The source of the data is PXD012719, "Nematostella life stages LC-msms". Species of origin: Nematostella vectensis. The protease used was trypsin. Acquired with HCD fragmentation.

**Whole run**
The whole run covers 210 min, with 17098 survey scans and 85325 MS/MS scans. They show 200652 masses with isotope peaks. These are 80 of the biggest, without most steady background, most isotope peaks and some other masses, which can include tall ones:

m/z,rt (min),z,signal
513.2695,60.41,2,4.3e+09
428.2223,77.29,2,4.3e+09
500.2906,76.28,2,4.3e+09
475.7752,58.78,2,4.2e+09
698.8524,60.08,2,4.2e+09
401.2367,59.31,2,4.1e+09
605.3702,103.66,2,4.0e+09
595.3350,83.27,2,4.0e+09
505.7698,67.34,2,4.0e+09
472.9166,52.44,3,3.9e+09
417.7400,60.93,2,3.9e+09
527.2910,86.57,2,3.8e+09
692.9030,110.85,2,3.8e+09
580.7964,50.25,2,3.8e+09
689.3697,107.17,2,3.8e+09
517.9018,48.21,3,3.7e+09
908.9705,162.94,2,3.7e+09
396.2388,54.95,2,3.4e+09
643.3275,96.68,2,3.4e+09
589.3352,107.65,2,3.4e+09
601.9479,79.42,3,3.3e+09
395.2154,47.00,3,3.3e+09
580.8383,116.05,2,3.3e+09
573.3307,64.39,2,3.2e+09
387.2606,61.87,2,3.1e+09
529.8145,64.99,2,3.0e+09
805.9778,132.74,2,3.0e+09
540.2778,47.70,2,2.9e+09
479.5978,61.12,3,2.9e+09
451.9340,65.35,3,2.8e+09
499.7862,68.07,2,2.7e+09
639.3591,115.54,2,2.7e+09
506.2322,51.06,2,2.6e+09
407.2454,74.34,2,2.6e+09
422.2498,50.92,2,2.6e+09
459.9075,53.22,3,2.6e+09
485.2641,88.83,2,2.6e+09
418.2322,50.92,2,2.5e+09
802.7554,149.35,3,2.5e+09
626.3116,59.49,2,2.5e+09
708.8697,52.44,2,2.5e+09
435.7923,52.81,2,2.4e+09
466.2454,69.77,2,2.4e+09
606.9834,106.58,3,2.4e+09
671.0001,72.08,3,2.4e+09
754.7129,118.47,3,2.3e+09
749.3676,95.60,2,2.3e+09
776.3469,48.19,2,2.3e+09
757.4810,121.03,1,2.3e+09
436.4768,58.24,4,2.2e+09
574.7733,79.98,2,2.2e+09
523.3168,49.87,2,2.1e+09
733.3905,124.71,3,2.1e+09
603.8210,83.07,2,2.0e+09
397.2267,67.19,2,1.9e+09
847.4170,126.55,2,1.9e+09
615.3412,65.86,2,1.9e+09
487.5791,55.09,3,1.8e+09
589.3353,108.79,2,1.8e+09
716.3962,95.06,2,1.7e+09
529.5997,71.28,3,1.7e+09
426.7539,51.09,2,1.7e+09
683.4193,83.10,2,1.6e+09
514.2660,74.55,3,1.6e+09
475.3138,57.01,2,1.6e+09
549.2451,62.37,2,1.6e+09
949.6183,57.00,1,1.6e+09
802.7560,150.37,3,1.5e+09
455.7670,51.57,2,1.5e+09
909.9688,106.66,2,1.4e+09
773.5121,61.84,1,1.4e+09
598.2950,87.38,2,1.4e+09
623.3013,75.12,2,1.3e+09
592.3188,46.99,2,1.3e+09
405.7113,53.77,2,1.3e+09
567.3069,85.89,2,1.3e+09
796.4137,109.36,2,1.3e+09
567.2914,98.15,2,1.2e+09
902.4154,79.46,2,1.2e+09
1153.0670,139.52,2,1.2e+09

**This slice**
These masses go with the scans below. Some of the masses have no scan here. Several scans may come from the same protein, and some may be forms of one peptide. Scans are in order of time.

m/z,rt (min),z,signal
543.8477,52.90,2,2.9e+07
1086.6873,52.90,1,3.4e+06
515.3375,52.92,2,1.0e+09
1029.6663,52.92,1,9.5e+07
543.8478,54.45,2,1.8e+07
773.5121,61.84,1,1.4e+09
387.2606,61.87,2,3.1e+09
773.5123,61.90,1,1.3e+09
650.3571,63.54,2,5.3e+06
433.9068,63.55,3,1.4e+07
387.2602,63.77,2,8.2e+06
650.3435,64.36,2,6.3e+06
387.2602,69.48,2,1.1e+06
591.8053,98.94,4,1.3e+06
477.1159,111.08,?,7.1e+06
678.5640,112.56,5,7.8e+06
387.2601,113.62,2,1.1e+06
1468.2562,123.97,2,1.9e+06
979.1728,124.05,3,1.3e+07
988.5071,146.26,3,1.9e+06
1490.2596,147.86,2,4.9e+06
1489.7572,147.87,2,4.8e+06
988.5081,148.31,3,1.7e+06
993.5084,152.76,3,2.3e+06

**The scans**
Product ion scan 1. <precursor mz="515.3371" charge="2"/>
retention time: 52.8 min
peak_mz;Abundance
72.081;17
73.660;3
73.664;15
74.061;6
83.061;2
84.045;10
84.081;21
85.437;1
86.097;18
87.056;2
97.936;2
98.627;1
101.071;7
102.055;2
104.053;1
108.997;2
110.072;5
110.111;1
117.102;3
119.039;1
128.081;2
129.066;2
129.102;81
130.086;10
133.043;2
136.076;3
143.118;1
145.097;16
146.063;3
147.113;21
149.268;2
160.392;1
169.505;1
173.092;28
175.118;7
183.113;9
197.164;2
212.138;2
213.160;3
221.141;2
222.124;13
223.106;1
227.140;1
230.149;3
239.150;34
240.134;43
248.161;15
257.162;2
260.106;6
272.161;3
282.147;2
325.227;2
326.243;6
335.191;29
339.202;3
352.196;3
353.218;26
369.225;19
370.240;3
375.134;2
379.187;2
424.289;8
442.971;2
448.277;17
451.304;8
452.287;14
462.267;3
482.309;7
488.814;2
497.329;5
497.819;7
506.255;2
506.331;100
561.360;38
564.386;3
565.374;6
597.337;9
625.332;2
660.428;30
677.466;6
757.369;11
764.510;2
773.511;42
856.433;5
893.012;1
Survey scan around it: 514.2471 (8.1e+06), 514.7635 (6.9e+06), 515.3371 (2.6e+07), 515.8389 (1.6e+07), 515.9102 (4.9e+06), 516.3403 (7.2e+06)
Peaks accounted for: y1 147.113, y2 248.161, y3 335.191, y4 448.277, y5 561.360, y6 660.428, y7 773.511, y8++ 451.304, b2 257.162, b3 370.240, y1-H2O 129.102, y1-NH3 130.086, y2-H2O 230.149, b2-H2O 239.150, b2-NH3 240.134, b3-NH3 353.218, b4-NH3 452.287, b5-H2O 564.386, b5-NH3 565.374, b6-H2O 677.466, b7-H2O 764.510, a1 101.071, precursor-H2O++ 506.331, int LV 213.160, int LVL 326.243, immonium V 72.081, immonium T 74.061, immonium Q-NH3 84.045, immonium K-NH3 84.081, immonium L/I 86.097
Match: QKLVLLSTK (confidence 0.99)
From: Vitellogenin (NEMVEDRAFT_v1g205229, A7S177)
Looks chimeric with: TAVC(cam)DIPPR, 2+, precursor 514.76. Ions: b2 173.092, y1 175.118, b3 272.161, y3 369.225, y4 482.309, y5 597.337, y6 757.369, y7 856.433

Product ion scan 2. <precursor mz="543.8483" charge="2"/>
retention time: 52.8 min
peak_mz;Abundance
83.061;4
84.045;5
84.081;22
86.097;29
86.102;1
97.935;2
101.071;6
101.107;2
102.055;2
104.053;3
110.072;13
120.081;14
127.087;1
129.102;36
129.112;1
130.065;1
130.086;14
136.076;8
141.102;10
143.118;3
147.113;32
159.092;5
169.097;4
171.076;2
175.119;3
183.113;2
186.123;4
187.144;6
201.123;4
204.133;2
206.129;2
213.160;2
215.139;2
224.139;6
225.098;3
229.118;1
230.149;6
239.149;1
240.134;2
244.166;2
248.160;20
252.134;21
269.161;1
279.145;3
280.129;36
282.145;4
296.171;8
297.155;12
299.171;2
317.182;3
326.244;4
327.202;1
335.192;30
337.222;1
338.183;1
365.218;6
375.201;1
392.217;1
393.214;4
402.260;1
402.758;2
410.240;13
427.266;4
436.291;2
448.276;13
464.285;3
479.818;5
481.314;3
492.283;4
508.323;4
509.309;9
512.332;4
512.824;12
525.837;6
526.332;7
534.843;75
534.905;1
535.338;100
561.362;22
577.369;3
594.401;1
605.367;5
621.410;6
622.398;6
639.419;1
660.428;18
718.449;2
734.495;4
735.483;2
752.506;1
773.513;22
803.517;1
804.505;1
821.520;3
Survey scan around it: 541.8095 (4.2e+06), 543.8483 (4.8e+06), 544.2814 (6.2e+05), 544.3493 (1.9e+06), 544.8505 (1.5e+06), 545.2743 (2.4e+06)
Against scan 1, the neutral mass is about 57.02 Da heavier. Recurring here: that scan's y1, y2, y3, y4, y5, y6 and y7. Shifted by that mass, divided by the ion's charge: scan 1's b3 to 427.266, y8++ to 479.818.
Peaks accounted for: y1 147.113, y2 248.160, y3 335.192, y4 448.276, y5 561.362, y6 660.428, y7 773.513, y8++ 479.818, b3 427.266, b4 526.332, b5 639.419, b6 752.506, y1-H2O 129.102, y1-NH3 130.086, y2-H2O 230.149, y3-H2O 317.182, b2-H2O 296.171, b2-NH3 297.155, b3-NH3 410.240, b4-H2O 508.323, b4-NH3 509.309, b5-H2O 621.410, b5-NH3 622.398, b6-H2O 734.495, b6-NH3 735.483, b7-H2O 821.520, a1 101.071, precursor-H2O++ 534.843, precursor-NH3++ 535.338, int LS-H2O 183.113, int LS 201.123, int LV 213.160, int LVL 326.244, immonium Q-NH3 84.045, immonium K-NH3 84.081, immonium L/I 86.097, immonium K 101.107
Match: QK(cam)LVLLSTK (confidence 0.85)
From: Vitellogenin (NEMVEDRAFT_v1g205229, A7S177)

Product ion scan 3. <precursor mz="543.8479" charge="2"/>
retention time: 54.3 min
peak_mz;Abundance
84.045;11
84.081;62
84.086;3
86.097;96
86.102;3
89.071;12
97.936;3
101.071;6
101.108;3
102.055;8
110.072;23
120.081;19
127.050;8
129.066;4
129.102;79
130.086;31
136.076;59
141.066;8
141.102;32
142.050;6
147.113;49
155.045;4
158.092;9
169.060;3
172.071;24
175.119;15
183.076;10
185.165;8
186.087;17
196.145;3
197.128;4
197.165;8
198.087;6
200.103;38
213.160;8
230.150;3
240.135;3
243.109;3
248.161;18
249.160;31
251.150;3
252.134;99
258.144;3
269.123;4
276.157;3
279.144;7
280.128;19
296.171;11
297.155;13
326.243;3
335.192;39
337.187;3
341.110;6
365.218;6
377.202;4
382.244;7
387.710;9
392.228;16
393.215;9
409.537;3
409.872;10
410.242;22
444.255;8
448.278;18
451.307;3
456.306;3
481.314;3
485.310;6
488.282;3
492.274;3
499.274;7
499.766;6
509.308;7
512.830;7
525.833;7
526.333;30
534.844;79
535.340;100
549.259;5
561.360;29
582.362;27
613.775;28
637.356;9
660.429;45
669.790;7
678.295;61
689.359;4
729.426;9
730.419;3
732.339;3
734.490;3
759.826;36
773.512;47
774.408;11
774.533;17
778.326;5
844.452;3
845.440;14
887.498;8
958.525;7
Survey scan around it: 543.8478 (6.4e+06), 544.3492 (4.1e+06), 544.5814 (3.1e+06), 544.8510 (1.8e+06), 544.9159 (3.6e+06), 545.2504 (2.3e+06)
The same precursor as scan 2. A modification may sit on another residue here, which would move the fragments between the two sites. Shared peaks include scan 2's b4, y1, y2, y3, y4, y5, y6 and y7.
Peaks accounted for: y1 147.113, y2 248.161, y3 335.192, y4 448.278, y5 561.360, y6 660.429, y7 773.512, y8++ 451.307, b1 186.087, b4 526.333, y1-H2O 129.102, y1-NH3 130.086, y2-H2O 230.150, b2-H2O 296.171, b2-NH3 297.155, b3-NH3 410.242, b4-NH3 509.308, b6-H2O 734.490, a1 158.092, precursor-H2O++ 534.844, precursor-NH3++ 535.340, int LVL 326.243, immonium Q-NH3 84.045, immonium K-NH3 84.081, immonium L/I 86.097, immonium Q 101.071, immonium K 101.108
Match: (cam)-QKLVLLSTK (confidence 0.80)
From: Vitellogenin (NEMVEDRAFT_v1g205229, A7S177), if the peptide is right

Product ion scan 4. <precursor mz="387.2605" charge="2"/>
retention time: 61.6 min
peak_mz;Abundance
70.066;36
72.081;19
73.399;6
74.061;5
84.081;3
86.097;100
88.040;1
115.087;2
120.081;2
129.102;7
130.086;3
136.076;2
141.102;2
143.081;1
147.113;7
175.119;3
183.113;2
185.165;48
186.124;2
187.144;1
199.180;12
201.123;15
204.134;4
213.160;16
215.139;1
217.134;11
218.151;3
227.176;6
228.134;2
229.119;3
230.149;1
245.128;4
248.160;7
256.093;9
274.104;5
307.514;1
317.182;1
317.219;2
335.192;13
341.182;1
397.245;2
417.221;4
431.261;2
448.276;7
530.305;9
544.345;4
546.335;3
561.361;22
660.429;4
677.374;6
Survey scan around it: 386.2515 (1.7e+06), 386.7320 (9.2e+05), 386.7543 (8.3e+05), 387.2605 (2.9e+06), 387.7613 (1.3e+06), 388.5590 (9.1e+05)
Relative to scan 1, the neutral mass is about 256.15 Da lighter. The peaks in common include scan 1's y1, y2, y3, y4, y5 and y6.
Peaks accounted for: y1 147.113, y2 248.160, y3 335.192, y4 448.276, y5 561.361, y6 660.429, b2 213.160, y1-H2O 129.102, y1-NH3 130.086, y2-H2O 230.149, y3-H2O 317.182, a2 185.165, int LS-H2O 183.113, int LL-CO 199.180, int LS 201.123, int LL 227.176, immonium V 72.081, immonium T 74.061, immonium K-NH3 84.081, immonium L/I 86.097
Match: LVLLSTK (confidence 0.98)
From: Vitellogenin (NEMVEDRAFT_v1g205229, A7S177)

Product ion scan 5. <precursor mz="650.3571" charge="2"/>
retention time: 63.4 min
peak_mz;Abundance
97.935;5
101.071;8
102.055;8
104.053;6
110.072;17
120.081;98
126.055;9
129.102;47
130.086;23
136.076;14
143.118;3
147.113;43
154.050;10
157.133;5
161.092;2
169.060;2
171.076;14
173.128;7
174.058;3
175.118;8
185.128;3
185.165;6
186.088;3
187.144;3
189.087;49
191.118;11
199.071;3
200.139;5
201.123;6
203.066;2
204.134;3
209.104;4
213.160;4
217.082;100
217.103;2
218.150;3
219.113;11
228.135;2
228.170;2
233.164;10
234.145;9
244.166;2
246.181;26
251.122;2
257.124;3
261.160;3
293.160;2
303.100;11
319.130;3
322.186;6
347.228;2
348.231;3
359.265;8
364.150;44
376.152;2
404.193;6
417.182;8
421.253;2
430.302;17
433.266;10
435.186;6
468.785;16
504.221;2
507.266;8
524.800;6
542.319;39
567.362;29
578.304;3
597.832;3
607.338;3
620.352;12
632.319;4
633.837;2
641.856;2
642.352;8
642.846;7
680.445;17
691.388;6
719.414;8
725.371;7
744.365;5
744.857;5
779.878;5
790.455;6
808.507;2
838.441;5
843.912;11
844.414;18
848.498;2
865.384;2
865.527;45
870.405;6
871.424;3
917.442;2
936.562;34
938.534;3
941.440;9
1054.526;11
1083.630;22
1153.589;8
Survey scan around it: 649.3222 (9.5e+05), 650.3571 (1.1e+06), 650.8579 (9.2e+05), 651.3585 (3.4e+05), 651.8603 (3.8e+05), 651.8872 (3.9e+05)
Peaks accounted for: y1 147.113, y2 246.181, y3 359.265, y4 430.302, y5 567.362, y6 680.445, y7 808.507, y8 865.527, y8++ 433.266, y9 936.562, y9++ 468.785, y10 1083.630, y10++ 542.319, b2 217.082, b3 364.150, b4 435.186, b8 870.405, b9 941.440, b10 1054.526, b11 1153.589, y1-H2O 129.102, y1-NH3 130.086, y2-H2O 228.170, y8-NH3 848.498, y11-H2O++ 597.832, b2-H2O 199.071, a2 189.087, int AI-CO 157.133, int AI 185.128, int IV-CO 185.165, int GQ 186.088, int FA-CO 191.118, int HA 209.104, int IV 213.160, int FA 219.113, int AGQ 257.124, int IHA 322.186, int FAGQ 404.193, int HAIV 421.253, immonium Q 101.071, immonium E 102.055, immonium H 110.072, immonium F 120.081
Match: SEFAGQIHAIVK (confidence 0.99)
From: Vitellogenin (NEMVEDRAFT_v1g205229, A7S177)

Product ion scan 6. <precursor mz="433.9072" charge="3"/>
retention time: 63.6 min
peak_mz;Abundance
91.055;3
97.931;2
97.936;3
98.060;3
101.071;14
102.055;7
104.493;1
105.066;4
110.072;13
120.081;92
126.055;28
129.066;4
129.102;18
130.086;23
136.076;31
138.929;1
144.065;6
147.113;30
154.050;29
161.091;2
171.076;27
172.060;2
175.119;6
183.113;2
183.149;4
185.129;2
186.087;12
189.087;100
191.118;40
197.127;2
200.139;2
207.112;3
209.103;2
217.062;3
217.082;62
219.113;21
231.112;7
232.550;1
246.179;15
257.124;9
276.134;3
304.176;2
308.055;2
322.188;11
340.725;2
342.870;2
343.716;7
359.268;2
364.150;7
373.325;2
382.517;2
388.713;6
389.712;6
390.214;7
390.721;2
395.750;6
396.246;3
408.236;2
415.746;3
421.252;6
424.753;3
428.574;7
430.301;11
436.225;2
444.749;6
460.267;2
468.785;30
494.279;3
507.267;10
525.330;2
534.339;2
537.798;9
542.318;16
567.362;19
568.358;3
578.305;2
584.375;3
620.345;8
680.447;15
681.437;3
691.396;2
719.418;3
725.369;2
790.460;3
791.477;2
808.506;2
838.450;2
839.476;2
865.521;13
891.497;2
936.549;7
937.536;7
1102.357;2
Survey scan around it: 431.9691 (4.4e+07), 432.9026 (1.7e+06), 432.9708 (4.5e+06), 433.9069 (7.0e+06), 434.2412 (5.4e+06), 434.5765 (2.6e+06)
Same neutral mass as scan 5, at another charge and at about the same time. The peaks in common include that scan's y4, y5, y6, y7, y8, y9, y9++ and y10++.
Peaks accounted for: y1 147.113, y2 246.179, y3 359.268, y4 430.301, y5 567.362, y6 680.447, y6++ 340.725, y7 808.506, y8 865.521, y9 936.549, y9++ 468.785, y10++ 542.318, b2 217.082, b3 364.150, y1-H2O 129.102, y1-NH3 130.086, y7-NH3 791.477, y7-NH3++ 396.246, y8-NH3++ 424.753, y9-NH3++ 460.267, a2 189.087, int AG 129.066, int AI 185.129, int GQ 186.087, int FA-CO 191.118, int HA 209.103, int FA 219.113, int AGQ 257.124, int FAG 276.134, int IHA 322.188, int HAIV 421.252, immonium Q 101.071, immonium E 102.055, immonium H 110.072, immonium F 120.081
Match: SEFAGQIHAIVK (confidence 0.99)
From: Vitellogenin (NEMVEDRAFT_v1g205229, A7S177)

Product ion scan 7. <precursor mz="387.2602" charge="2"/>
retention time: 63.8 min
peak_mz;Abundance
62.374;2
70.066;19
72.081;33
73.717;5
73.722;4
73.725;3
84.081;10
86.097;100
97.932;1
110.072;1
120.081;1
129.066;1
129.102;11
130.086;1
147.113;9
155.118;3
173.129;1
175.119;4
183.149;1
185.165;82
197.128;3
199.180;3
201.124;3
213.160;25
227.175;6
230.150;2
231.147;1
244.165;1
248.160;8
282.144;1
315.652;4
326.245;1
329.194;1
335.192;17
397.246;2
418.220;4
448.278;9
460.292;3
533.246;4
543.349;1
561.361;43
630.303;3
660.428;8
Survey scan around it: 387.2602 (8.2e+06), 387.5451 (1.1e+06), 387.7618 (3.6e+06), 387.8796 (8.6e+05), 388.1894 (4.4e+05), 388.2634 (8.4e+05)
Same precursor as scan 4, but 2 min later. Recurring here: that scan's b2, y1, y2, y3, y4, y5 and y6.
Peaks accounted for: y1 147.113, y2 248.160, y3 335.192, y4 448.278, y5 561.361, y6 660.428, b2 213.160, b3 326.245, y1-H2O 129.102, y1-NH3 130.086, y2-H2O 230.150, y5-H2O 543.349, a2 185.165, int LS-CO 173.129, int LL-CO 199.180, int LS 201.124, int LL 227.175, immonium V 72.081, immonium K-NH3 84.081, immonium L/I 86.097
Match: LVLLSTK (confidence 0.95)
From: Vitellogenin (NEMVEDRAFT_v1g205229, A7S177)

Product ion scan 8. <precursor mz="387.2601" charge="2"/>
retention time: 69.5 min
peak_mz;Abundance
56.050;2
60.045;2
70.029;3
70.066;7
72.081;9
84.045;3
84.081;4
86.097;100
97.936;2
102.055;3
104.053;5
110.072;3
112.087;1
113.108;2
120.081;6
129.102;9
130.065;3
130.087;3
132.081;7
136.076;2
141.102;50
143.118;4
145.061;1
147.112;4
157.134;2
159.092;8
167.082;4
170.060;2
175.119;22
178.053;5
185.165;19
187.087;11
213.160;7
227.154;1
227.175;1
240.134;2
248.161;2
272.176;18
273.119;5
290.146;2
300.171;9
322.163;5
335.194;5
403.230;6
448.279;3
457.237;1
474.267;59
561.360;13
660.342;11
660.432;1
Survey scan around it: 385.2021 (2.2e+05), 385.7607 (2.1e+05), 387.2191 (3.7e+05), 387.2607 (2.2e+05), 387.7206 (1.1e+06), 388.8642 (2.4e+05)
Same precursor as scan 7, but 6 min later. Recurring here: that scan's b2, y1, y2, y3, y4, y5 and y6.
Peaks accounted for: y1 147.112, y2 248.161, y3 335.194, y4 448.279, y5 561.360, y6 660.432, b2 213.160, y1-H2O 129.102, y1-NH3 130.087, y5-H2O++ 272.176, a2 185.165, int LL 227.175, immonium S 60.045, immonium V 72.081, immonium K-NH3 84.081, immonium L/I 86.097
Match: LVLLSTK (confidence 0.95)
From: Vitellogenin (NEMVEDRAFT_v1g205229, A7S177)

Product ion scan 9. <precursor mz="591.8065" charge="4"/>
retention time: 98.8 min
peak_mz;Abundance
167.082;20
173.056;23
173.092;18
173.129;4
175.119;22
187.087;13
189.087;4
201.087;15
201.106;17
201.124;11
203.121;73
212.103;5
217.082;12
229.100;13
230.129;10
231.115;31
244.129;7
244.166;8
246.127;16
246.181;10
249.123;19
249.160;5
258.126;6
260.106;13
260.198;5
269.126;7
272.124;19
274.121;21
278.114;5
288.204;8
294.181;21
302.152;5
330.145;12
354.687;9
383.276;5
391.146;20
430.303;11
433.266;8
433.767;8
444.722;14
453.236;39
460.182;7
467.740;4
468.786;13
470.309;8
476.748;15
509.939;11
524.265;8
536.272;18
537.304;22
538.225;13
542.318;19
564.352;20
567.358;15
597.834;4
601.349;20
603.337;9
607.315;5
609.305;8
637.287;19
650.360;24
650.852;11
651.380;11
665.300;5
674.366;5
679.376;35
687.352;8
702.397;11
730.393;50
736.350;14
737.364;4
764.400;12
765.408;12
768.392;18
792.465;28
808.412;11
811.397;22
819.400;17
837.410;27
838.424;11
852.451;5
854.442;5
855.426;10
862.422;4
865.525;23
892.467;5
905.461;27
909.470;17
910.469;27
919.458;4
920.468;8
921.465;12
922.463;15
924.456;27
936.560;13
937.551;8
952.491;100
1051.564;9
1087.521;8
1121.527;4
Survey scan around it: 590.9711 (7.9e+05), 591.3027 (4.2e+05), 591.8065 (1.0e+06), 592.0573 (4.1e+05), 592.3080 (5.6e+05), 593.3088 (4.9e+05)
Relative to scan 6, this peptide measures about 1064.50 Da heavier. Shared peaks include scan 6's y2, y4, y5, y8, y9, y9++ and y10++.
Peaks accounted for: y2 246.181, y4 430.303, y5 567.358, y8 865.525, y8++ 433.266, y9 936.560, y9++ 468.786, y10++ 542.318, y12++ 650.360, y14++ 764.400, y14+++ 509.939, b2 201.087, b5 538.225, b6 637.287, b7 736.350, b8 837.410, b9++ 467.740, y11-H2O++ 597.834, b8-H2O 819.400, a2 173.092, y8++ M+1 433.767
Match: AEEAHVVTPMSEFAGQIHAIVK (confidence 0.99)
From: Vitellogenin (NEMVEDRAFT_v1g205229, A7S177)

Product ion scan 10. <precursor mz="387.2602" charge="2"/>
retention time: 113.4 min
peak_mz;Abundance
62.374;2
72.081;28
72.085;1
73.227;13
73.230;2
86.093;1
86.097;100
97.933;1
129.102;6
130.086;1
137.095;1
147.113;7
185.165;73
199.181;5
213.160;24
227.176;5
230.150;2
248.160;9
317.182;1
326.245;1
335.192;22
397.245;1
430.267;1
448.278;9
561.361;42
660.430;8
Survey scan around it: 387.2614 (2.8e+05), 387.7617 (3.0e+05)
Same precursor as scan 7, but 50 min later. Recurring here: that scan's b2, b3, y1, y2, y3, y4, y5 and y6.
Peaks accounted for: y1 147.113, y2 248.160, y3 335.192, y4 448.278, y5 561.361, y6 660.430, b2 213.160, b3 326.245, y1-H2O 129.102, y1-NH3 130.086, y2-H2O 230.150, y3-H2O 317.182, y4-H2O 430.267, a2 185.165, int LL-CO 199.181, int LL 227.176, immonium V 72.081, immonium L/I 86.097
Match: LVLLSTK (confidence 0.98)
From: Vitellogenin (NEMVEDRAFT_v1g205229, A7S177)

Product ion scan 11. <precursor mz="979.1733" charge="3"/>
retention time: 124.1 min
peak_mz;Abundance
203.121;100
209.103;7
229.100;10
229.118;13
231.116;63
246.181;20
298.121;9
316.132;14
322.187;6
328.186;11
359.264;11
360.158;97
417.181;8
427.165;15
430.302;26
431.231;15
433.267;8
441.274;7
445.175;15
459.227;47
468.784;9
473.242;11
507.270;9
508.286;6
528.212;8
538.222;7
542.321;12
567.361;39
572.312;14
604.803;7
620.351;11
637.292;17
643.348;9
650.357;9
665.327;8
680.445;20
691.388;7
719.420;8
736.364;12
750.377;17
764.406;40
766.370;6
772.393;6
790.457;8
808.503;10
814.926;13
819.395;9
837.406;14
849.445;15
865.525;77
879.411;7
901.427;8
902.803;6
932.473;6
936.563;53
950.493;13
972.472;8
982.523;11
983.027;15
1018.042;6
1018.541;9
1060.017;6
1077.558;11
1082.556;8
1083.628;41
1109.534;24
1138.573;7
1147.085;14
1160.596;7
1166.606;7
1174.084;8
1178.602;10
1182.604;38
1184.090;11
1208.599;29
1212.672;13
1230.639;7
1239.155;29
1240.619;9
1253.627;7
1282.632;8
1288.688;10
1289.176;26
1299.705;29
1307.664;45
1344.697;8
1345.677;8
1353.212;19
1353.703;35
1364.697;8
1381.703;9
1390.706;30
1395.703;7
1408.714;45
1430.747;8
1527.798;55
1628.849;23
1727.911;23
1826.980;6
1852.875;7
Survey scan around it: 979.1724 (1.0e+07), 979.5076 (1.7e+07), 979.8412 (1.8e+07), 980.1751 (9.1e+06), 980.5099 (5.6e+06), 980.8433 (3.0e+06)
Against scan 9, this peptide measures about 571.30 Da heavier. Shared peaks include that scan's y5, y8, y8++, y9, y9++, y10++, y12++ and y14++. Shifted by that mass: scan 9's b2 to 772.393 (b7 here), b5 to 1109.534 (b10 here), b6 to 1208.599 (b11 here), b7 to 1307.664 (b12 here), b8 to 1408.714 (b13 here).
Peaks accounted for: y2 246.181, y3 359.264, y4 430.302, y5 567.361, y6 680.445, y7 808.503, y8 865.525, y8++ 433.267, y9 936.563, y9++ 468.784, y10 1083.628, y10++ 542.321, y11 1212.672, y12 1299.705, y12++ 650.357, y13 1430.747, y14 1527.798, y14++ 764.406, y15 1628.849, y15++ 814.926, y16 1727.911, y17 1826.980, y18++ 982.523, y19++ 1018.042, y20++ 1082.556, y21++ 1147.085, y22++ 1182.604, y23++ 1239.155, y24++ 1288.688, y25++ 1353.212, b2 231.116, b3 360.158, b4 459.227, b5 572.312, b6 643.348, b7 772.393, b8 901.427, b9 972.472, b10 1109.534, b11 1208.599, b11++ 604.803, b12 1307.664, b13 1408.714, b17 1852.875, b25++ 1345.677, y21-NH3++ 1138.573, y22-NH3++ 1174.084, y23-NH3++ 1230.639, y25-NH3++ 1344.697, b13-H2O 1390.706, a2 203.121, a4 431.231, int AH 209.103, int PM 229.100, int VE 229.118, int PMS-H2O 298.121, int PMS 316.132, int IHA 322.187, int VEV 328.186, int TPMS 417.181, int VEVL 441.274, int PMSE 445.175, y18++ M+1 983.027, y19++ M+1 1018.541, y25++ M+1 1353.703
Match: MVEVLAEEAHVVTPMSEFAGQIHAIVK (confidence 0.99)
From: Vitellogenin (NEMVEDRAFT_v1g205229, A7S177)

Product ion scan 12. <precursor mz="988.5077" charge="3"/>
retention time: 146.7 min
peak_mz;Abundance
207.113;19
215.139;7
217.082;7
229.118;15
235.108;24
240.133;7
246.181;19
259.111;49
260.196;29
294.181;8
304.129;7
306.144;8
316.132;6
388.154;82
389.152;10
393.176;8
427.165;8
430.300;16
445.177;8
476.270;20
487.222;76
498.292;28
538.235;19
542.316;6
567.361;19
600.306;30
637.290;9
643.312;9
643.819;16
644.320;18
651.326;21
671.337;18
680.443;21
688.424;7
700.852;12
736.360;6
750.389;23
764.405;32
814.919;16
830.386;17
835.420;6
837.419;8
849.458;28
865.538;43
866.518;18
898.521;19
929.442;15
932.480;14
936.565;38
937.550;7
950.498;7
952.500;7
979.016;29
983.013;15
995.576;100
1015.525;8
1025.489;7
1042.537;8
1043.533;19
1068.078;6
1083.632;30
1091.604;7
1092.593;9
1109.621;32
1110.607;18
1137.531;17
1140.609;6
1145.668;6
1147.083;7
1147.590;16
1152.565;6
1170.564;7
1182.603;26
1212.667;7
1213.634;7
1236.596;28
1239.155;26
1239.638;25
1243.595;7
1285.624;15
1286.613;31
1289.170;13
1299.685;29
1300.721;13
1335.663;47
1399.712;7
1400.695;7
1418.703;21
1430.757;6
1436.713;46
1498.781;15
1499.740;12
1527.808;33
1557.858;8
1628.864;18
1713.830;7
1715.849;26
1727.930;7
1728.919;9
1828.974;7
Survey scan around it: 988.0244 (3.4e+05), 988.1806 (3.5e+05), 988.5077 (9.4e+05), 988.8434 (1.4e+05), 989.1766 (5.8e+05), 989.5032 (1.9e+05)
Against scan 11, the neutral mass is about 28.00 Da heavier. Recurring here: scan 11's y14, y14++, y15, y15++, y16, y21++, y22++ and y23++. Moved by the same mass: that scan's b3 to 388.154, b4 to 487.222, b5 to 600.306, b6 to 671.337, b8 to 929.442.
Peaks accounted for: y2 246.181, y4 430.300, y5 567.361, y6 680.443, y8 865.538, y9 936.565, y10 1083.632, y10++ 542.316, y11 1212.667, y12 1299.685, y13 1430.757, y14 1527.808, y14++ 764.405, y15 1628.864, y15++ 814.919, y16 1727.930, y21++ 1147.083, y22++ 1182.603, y23++ 1239.155, b2 259.111, b3 388.154, b4 487.222, b5 600.306, b6 671.337, b8 929.442, b10 1137.531, b11 1236.596, b12 1335.663, b13 1436.713, b13-H2O 1418.703, b26-NH3++ 1400.695, int SE 217.082, int VE 229.118, int PMS 316.132, int PMSE 445.177, y21++ M+1 1147.590, y16 M+1 1728.919
Match: (fo)-MVEVLAEEAHVVTPMSEFAGQIHAIVK (confidence 0.85)
From: Vitellogenin (NEMVEDRAFT_v1g205229, A7S177)

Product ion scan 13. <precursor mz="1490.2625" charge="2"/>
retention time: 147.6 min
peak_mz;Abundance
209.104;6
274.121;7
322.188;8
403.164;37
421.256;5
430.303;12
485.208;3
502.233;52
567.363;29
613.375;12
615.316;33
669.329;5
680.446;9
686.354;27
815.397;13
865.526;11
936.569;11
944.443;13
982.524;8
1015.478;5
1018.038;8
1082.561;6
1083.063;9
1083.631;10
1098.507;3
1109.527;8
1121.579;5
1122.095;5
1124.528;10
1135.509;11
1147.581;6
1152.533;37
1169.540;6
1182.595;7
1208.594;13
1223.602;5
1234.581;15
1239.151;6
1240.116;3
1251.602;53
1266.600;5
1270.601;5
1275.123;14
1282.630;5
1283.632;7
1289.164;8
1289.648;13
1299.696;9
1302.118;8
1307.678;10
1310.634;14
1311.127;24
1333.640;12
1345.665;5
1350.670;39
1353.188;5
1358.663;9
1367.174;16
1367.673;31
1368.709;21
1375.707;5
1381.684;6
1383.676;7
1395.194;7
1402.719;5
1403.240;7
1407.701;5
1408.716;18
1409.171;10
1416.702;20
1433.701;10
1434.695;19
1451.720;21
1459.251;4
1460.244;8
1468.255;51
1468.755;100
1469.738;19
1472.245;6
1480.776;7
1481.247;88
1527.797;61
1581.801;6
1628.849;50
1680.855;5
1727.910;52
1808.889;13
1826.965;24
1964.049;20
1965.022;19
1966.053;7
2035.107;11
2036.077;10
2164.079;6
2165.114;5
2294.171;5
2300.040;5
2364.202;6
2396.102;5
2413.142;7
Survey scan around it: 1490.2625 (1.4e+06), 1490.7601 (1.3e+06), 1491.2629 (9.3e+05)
Relative to scan 12, the neutral mass is about 16.01 Da heavier. The peaks in common include that scan's y9, y10, y12, y14, y15, y16, y22++ and y23++.
Peaks accounted for: y4 430.303, y5 567.363, y6 680.446, y8 865.526, y9 936.569, y10 1083.631, y12 1299.696, y14 1527.797, y15 1628.849, y16 1727.910, y17 1826.965, y18 1964.049, y18++ 982.524, y19 2035.107, y19++ 1018.038, y20++ 1082.561, y22 2364.202, y22++ 1182.595, y23++ 1239.151, y25++ 1353.188, y26++ 1402.719, b21 2300.040, b22 2413.142, b24++ 1311.127, b25++ 1367.673, b4-H2O 485.208, b6-H2O 669.329, b10-H2O 1135.509, b11-H2O 1234.581, b12-H2O 1333.640, b13-H2O 1434.695, b22-NH3 2396.102, b23-H2O++ 1266.600, b24-H2O++ 1302.118, b25-H2O++ 1358.663, precursor-H2O++ 1481.247, int IHA 322.188, int HAIV 421.256, y20++ M+1 1083.063
Match: (fo)-M(ox)VEVLAEEAHVVTPMSEFAGQIHAIVK (confidence 0.50)
From: Vitellogenin (NEMVEDRAFT_v1g205229, A7S177), if the peptide is right

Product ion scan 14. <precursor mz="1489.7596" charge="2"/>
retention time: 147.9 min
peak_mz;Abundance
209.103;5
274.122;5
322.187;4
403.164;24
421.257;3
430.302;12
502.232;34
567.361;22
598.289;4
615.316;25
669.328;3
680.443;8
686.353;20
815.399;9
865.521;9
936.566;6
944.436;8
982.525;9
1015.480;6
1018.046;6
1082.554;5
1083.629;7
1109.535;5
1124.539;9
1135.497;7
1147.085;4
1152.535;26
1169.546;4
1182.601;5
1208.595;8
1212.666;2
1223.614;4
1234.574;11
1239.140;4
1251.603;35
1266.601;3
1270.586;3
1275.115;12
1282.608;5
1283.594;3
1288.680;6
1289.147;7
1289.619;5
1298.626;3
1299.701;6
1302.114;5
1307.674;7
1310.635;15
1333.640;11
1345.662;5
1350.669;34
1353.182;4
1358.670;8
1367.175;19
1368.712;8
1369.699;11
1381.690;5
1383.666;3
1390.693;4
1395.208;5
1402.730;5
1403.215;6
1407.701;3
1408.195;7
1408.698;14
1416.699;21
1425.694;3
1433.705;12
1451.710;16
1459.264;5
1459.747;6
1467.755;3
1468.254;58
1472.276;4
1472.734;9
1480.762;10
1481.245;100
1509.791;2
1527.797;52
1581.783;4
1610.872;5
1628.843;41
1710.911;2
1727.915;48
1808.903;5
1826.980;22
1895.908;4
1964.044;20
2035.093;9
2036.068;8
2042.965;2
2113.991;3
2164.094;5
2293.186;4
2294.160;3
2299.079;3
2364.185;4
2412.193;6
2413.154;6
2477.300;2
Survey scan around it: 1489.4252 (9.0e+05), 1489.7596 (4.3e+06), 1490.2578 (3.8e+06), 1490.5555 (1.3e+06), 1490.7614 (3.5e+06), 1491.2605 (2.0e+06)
Compared with scan 11, the neutral mass is about 43.01 Da heavier. Shared peaks include that scan's y18++, y19++, y20++, y21++, y22++, y23++, y24++ and y25++. Shifted by that mass: that scan's b2 to 274.122, b3 to 403.164, b4 to 502.232, b5 to 615.316, b6 to 686.353.
Peaks accounted for: y4 430.302, y5 567.361, y6 680.443, y8 865.521, y9 936.566, y10 1083.629, y11 1212.666, y12 1299.701, y14 1527.797, y15 1628.843, y16 1727.915, y17 1826.980, y18 1964.044, y18++ 982.525, y19 2035.093, y19++ 1018.046, y20 2164.094, y20++ 1082.554, y21 2293.186, y21++ 1147.085, y22 2364.185, y22++ 1182.601, y23 2477.300, y23++ 1239.140, y24++ 1288.680, y25++ 1353.182, y26++ 1402.730, b2 274.122, b3 403.164, b4 502.232, b5 615.316, b6 686.353, b7 815.399, b8 944.436, b9 1015.480, b10 1152.535, b11 1251.603, b12 1350.669, b13 1451.710, b17 1895.908, b18 2042.965, b19 2113.991, b21 2299.079, b22 2412.193, b23++ 1275.115, b24++ 1310.635, b25++ 1367.175, b26++ 1416.699, y14-H2O 1509.791, y16-NH3 1710.911, b13-H2O 1433.705, b23-NH3++ 1266.601, b24-NH3++ 1302.114, b25-NH3++ 1358.670, b26-H2O++ 1407.701, b26-NH3++ 1408.195, a10 1124.539, a11 1223.614, precursor-H2O++ 1480.762, precursor-NH3++ 1481.245, int AH 209.103, int IHA 322.187, int HAIV 421.257, b26-NH3++ M+1 1408.698
Match: (carb)-MVEVLAEEAHVVTPMSEFAGQIHAIVK (confidence 0.60)
From: Vitellogenin (NEMVEDRAFT_v1g205229, A7S177), if the peptide is right

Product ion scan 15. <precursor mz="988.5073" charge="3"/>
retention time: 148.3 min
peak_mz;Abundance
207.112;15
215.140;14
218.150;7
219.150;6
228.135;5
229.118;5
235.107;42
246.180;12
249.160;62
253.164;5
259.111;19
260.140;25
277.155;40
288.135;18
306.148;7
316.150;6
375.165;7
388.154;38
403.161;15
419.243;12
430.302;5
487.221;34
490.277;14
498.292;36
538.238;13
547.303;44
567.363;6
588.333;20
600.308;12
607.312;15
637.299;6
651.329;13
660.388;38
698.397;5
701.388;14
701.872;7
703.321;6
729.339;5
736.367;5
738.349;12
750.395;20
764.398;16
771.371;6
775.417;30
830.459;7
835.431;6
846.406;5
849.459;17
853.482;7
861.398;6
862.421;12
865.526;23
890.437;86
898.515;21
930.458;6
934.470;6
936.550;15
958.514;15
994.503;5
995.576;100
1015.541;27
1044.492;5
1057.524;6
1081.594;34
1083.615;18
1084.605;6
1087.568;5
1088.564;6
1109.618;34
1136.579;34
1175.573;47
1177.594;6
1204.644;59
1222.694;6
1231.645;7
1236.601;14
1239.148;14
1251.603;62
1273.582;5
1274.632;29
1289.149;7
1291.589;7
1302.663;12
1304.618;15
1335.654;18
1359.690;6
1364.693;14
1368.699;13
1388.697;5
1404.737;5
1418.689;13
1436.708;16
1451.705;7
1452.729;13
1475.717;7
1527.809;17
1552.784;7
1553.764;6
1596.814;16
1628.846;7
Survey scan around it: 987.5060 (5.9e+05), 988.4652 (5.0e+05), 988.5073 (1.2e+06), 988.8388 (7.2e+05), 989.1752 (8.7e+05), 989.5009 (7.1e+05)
Same precursor as scan 12, but 2 min later. Recurring here: scan 12's y5, y8, y9, y10, y14, y14++, y15 and y23++.
Peaks accounted for: y2 246.180, y4 430.302, y5 567.363, y8 865.526, y9 936.550, y10 1083.615, y14 1527.809, y14++ 764.398, y15 1628.846, y23++ 1239.148, b2 259.111, b3 388.154, b4 487.221, b5 600.308, b11 1236.601, b12 1335.654, b13 1436.708, b25++ 1359.690, b13-H2O 1418.689
Match: (fo)-MVEVLAEEAHVVTPMSEFAGQIHAIVK (confidence 0.70)
From: Vitellogenin (NEMVEDRAFT_v1g205229, A7S177), if the peptide is right

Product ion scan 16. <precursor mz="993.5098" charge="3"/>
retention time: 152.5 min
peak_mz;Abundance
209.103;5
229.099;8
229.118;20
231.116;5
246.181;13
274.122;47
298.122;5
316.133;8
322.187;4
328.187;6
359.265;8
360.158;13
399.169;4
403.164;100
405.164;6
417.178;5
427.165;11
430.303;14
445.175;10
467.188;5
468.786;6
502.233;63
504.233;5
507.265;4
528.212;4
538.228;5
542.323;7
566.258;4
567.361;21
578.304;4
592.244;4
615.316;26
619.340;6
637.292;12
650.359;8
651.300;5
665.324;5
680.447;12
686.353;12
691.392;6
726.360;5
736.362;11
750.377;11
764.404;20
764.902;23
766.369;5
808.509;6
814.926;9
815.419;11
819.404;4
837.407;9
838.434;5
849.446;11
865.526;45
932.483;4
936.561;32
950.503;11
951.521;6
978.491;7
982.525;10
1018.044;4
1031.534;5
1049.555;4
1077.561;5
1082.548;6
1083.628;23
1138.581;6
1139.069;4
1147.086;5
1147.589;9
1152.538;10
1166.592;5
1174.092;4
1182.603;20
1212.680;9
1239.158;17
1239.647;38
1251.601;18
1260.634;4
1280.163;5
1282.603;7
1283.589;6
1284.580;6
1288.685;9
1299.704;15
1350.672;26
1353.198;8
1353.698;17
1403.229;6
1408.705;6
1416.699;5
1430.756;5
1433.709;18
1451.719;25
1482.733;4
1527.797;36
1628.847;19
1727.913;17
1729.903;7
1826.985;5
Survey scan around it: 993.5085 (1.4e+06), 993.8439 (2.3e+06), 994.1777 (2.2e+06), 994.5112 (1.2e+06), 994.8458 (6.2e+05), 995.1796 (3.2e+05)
Relative to scan 11, this peptide measures about 43.01 Da heavier. Shared peaks include that scan's y17, y18++, y19++, y21++, y22++, y23++, y24++ and y25++. Shifted by that mass: scan 11's b2 to 274.122, b3 to 403.164, b4 to 502.233, b5 to 615.316, b6 to 686.353.
Peaks accounted for: y2 246.181, y3 359.265, y4 430.303, y5 567.361, y6 680.447, y7 808.509, y8 865.526, y9 936.561, y9++ 468.786, y10 1083.628, y10++ 542.323, y11 1212.680, y12 1299.704, y12++ 650.359, y13 1430.756, y14 1527.797, y14++ 764.404, y15 1628.847, y15++ 814.926, y16 1727.913, y17 1826.985, y18++ 982.525, y19++ 1018.044, y21++ 1147.086, y22++ 1182.603, y23++ 1239.158, y24++ 1288.685, y25++ 1353.198, b2 274.122, b3 403.164, b4 502.233, b5 615.316, b6 686.353, b10 1152.538, b11 1251.601, b12 1350.672, b13 1451.719, b13++ 726.360, b26++ 1416.699, y21-NH3++ 1138.581, y22-NH3++ 1174.092, y24-NH3++ 1280.163, b13-H2O 1433.709, int AH 209.103, int PM 229.099, int VE 229.118, int PMS-H2O 298.122, int PMS 316.133, int IHA 322.187, int VEV 328.187, int TPMS 417.178, int PMSE 445.175, int EEAH 467.188, int PMSEF 592.244, y14++ M+1 764.902, y21++ M+1 1147.589, y25++ M+1 1353.698
Match: (carb)-MVEVLAEEAHVVTPMSEFAGQIHAIVK (confidence 0.80)
From: Vitellogenin (NEMVEDRAFT_v1g205229, A7S177), if the peptide is right

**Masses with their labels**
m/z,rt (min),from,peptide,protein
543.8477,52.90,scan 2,QK(cam)LVLLSTK,Vitellogenin (A7S177)
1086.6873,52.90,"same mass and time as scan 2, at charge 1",QK(cam)LVLLSTK,Vitellogenin (A7S177)
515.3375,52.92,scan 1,QKLVLLSTK,Vitellogenin (A7S177)
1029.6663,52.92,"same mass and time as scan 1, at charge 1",QKLVLLSTK,Vitellogenin (A7S177)
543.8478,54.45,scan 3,(cam)-QKLVLLSTK (uncertain),"Vitellogenin (A7S177), if the peptide is right"
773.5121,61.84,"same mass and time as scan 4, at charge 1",LVLLSTK,Vitellogenin (A7S177)
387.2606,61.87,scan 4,LVLLSTK,Vitellogenin (A7S177)
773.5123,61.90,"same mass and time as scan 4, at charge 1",LVLLSTK,Vitellogenin (A7S177)
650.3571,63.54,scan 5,SEFAGQIHAIVK,Vitellogenin (A7S177)
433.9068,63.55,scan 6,SEFAGQIHAIVK,Vitellogenin (A7S177)
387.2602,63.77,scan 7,LVLLSTK,Vitellogenin (A7S177)
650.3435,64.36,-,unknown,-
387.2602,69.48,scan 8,LVLLSTK,Vitellogenin (A7S177)
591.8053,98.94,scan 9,AEEAHVVTPMSEFAGQIHAIVK,Vitellogenin (A7S177)
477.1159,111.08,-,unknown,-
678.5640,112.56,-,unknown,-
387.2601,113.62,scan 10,LVLLSTK,Vitellogenin (A7S177)
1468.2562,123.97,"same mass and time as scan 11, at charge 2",MVEVLAEEAHVVTPMSEFAGQIHAIVK,Vitellogenin (A7S177)
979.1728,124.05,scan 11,MVEVLAEEAHVVTPMSEFAGQIHAIVK,Vitellogenin (A7S177)
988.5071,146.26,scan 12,(fo)-MVEVLAEEAHVVTPMSEFAGQIHAIVK,Vitellogenin (A7S177)
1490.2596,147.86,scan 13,(fo)-M(ox)VEVLAEEAHVVTPMSEFAGQIHAIVK (uncertain),"Vitellogenin (A7S177), if the peptide is right"
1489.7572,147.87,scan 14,(carb)-MVEVLAEEAHVVTPMSEFAGQIHAIVK (uncertain),"Vitellogenin (A7S177), if the peptide is right"
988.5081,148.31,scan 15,(fo)-MVEVLAEEAHVVTPMSEFAGQIHAIVK (uncertain),"Vitellogenin (A7S177), if the peptide is right"
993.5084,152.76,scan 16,(carb)-MVEVLAEEAHVVTPMSEFAGQIHAIVK (uncertain),"Vitellogenin (A7S177), if the peptide is right"

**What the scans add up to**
- Scans 1, 2, 4, 5, 6, 7, 8, 9, 10, 11 and 12: 5 peptides of Vitellogenin (NEMVEDRAFT_v1g205229, A7S177). These scans cover residues 308-343 of its 1488 residues. Scans 3, 13, 14, 15 and 16 may belong here too.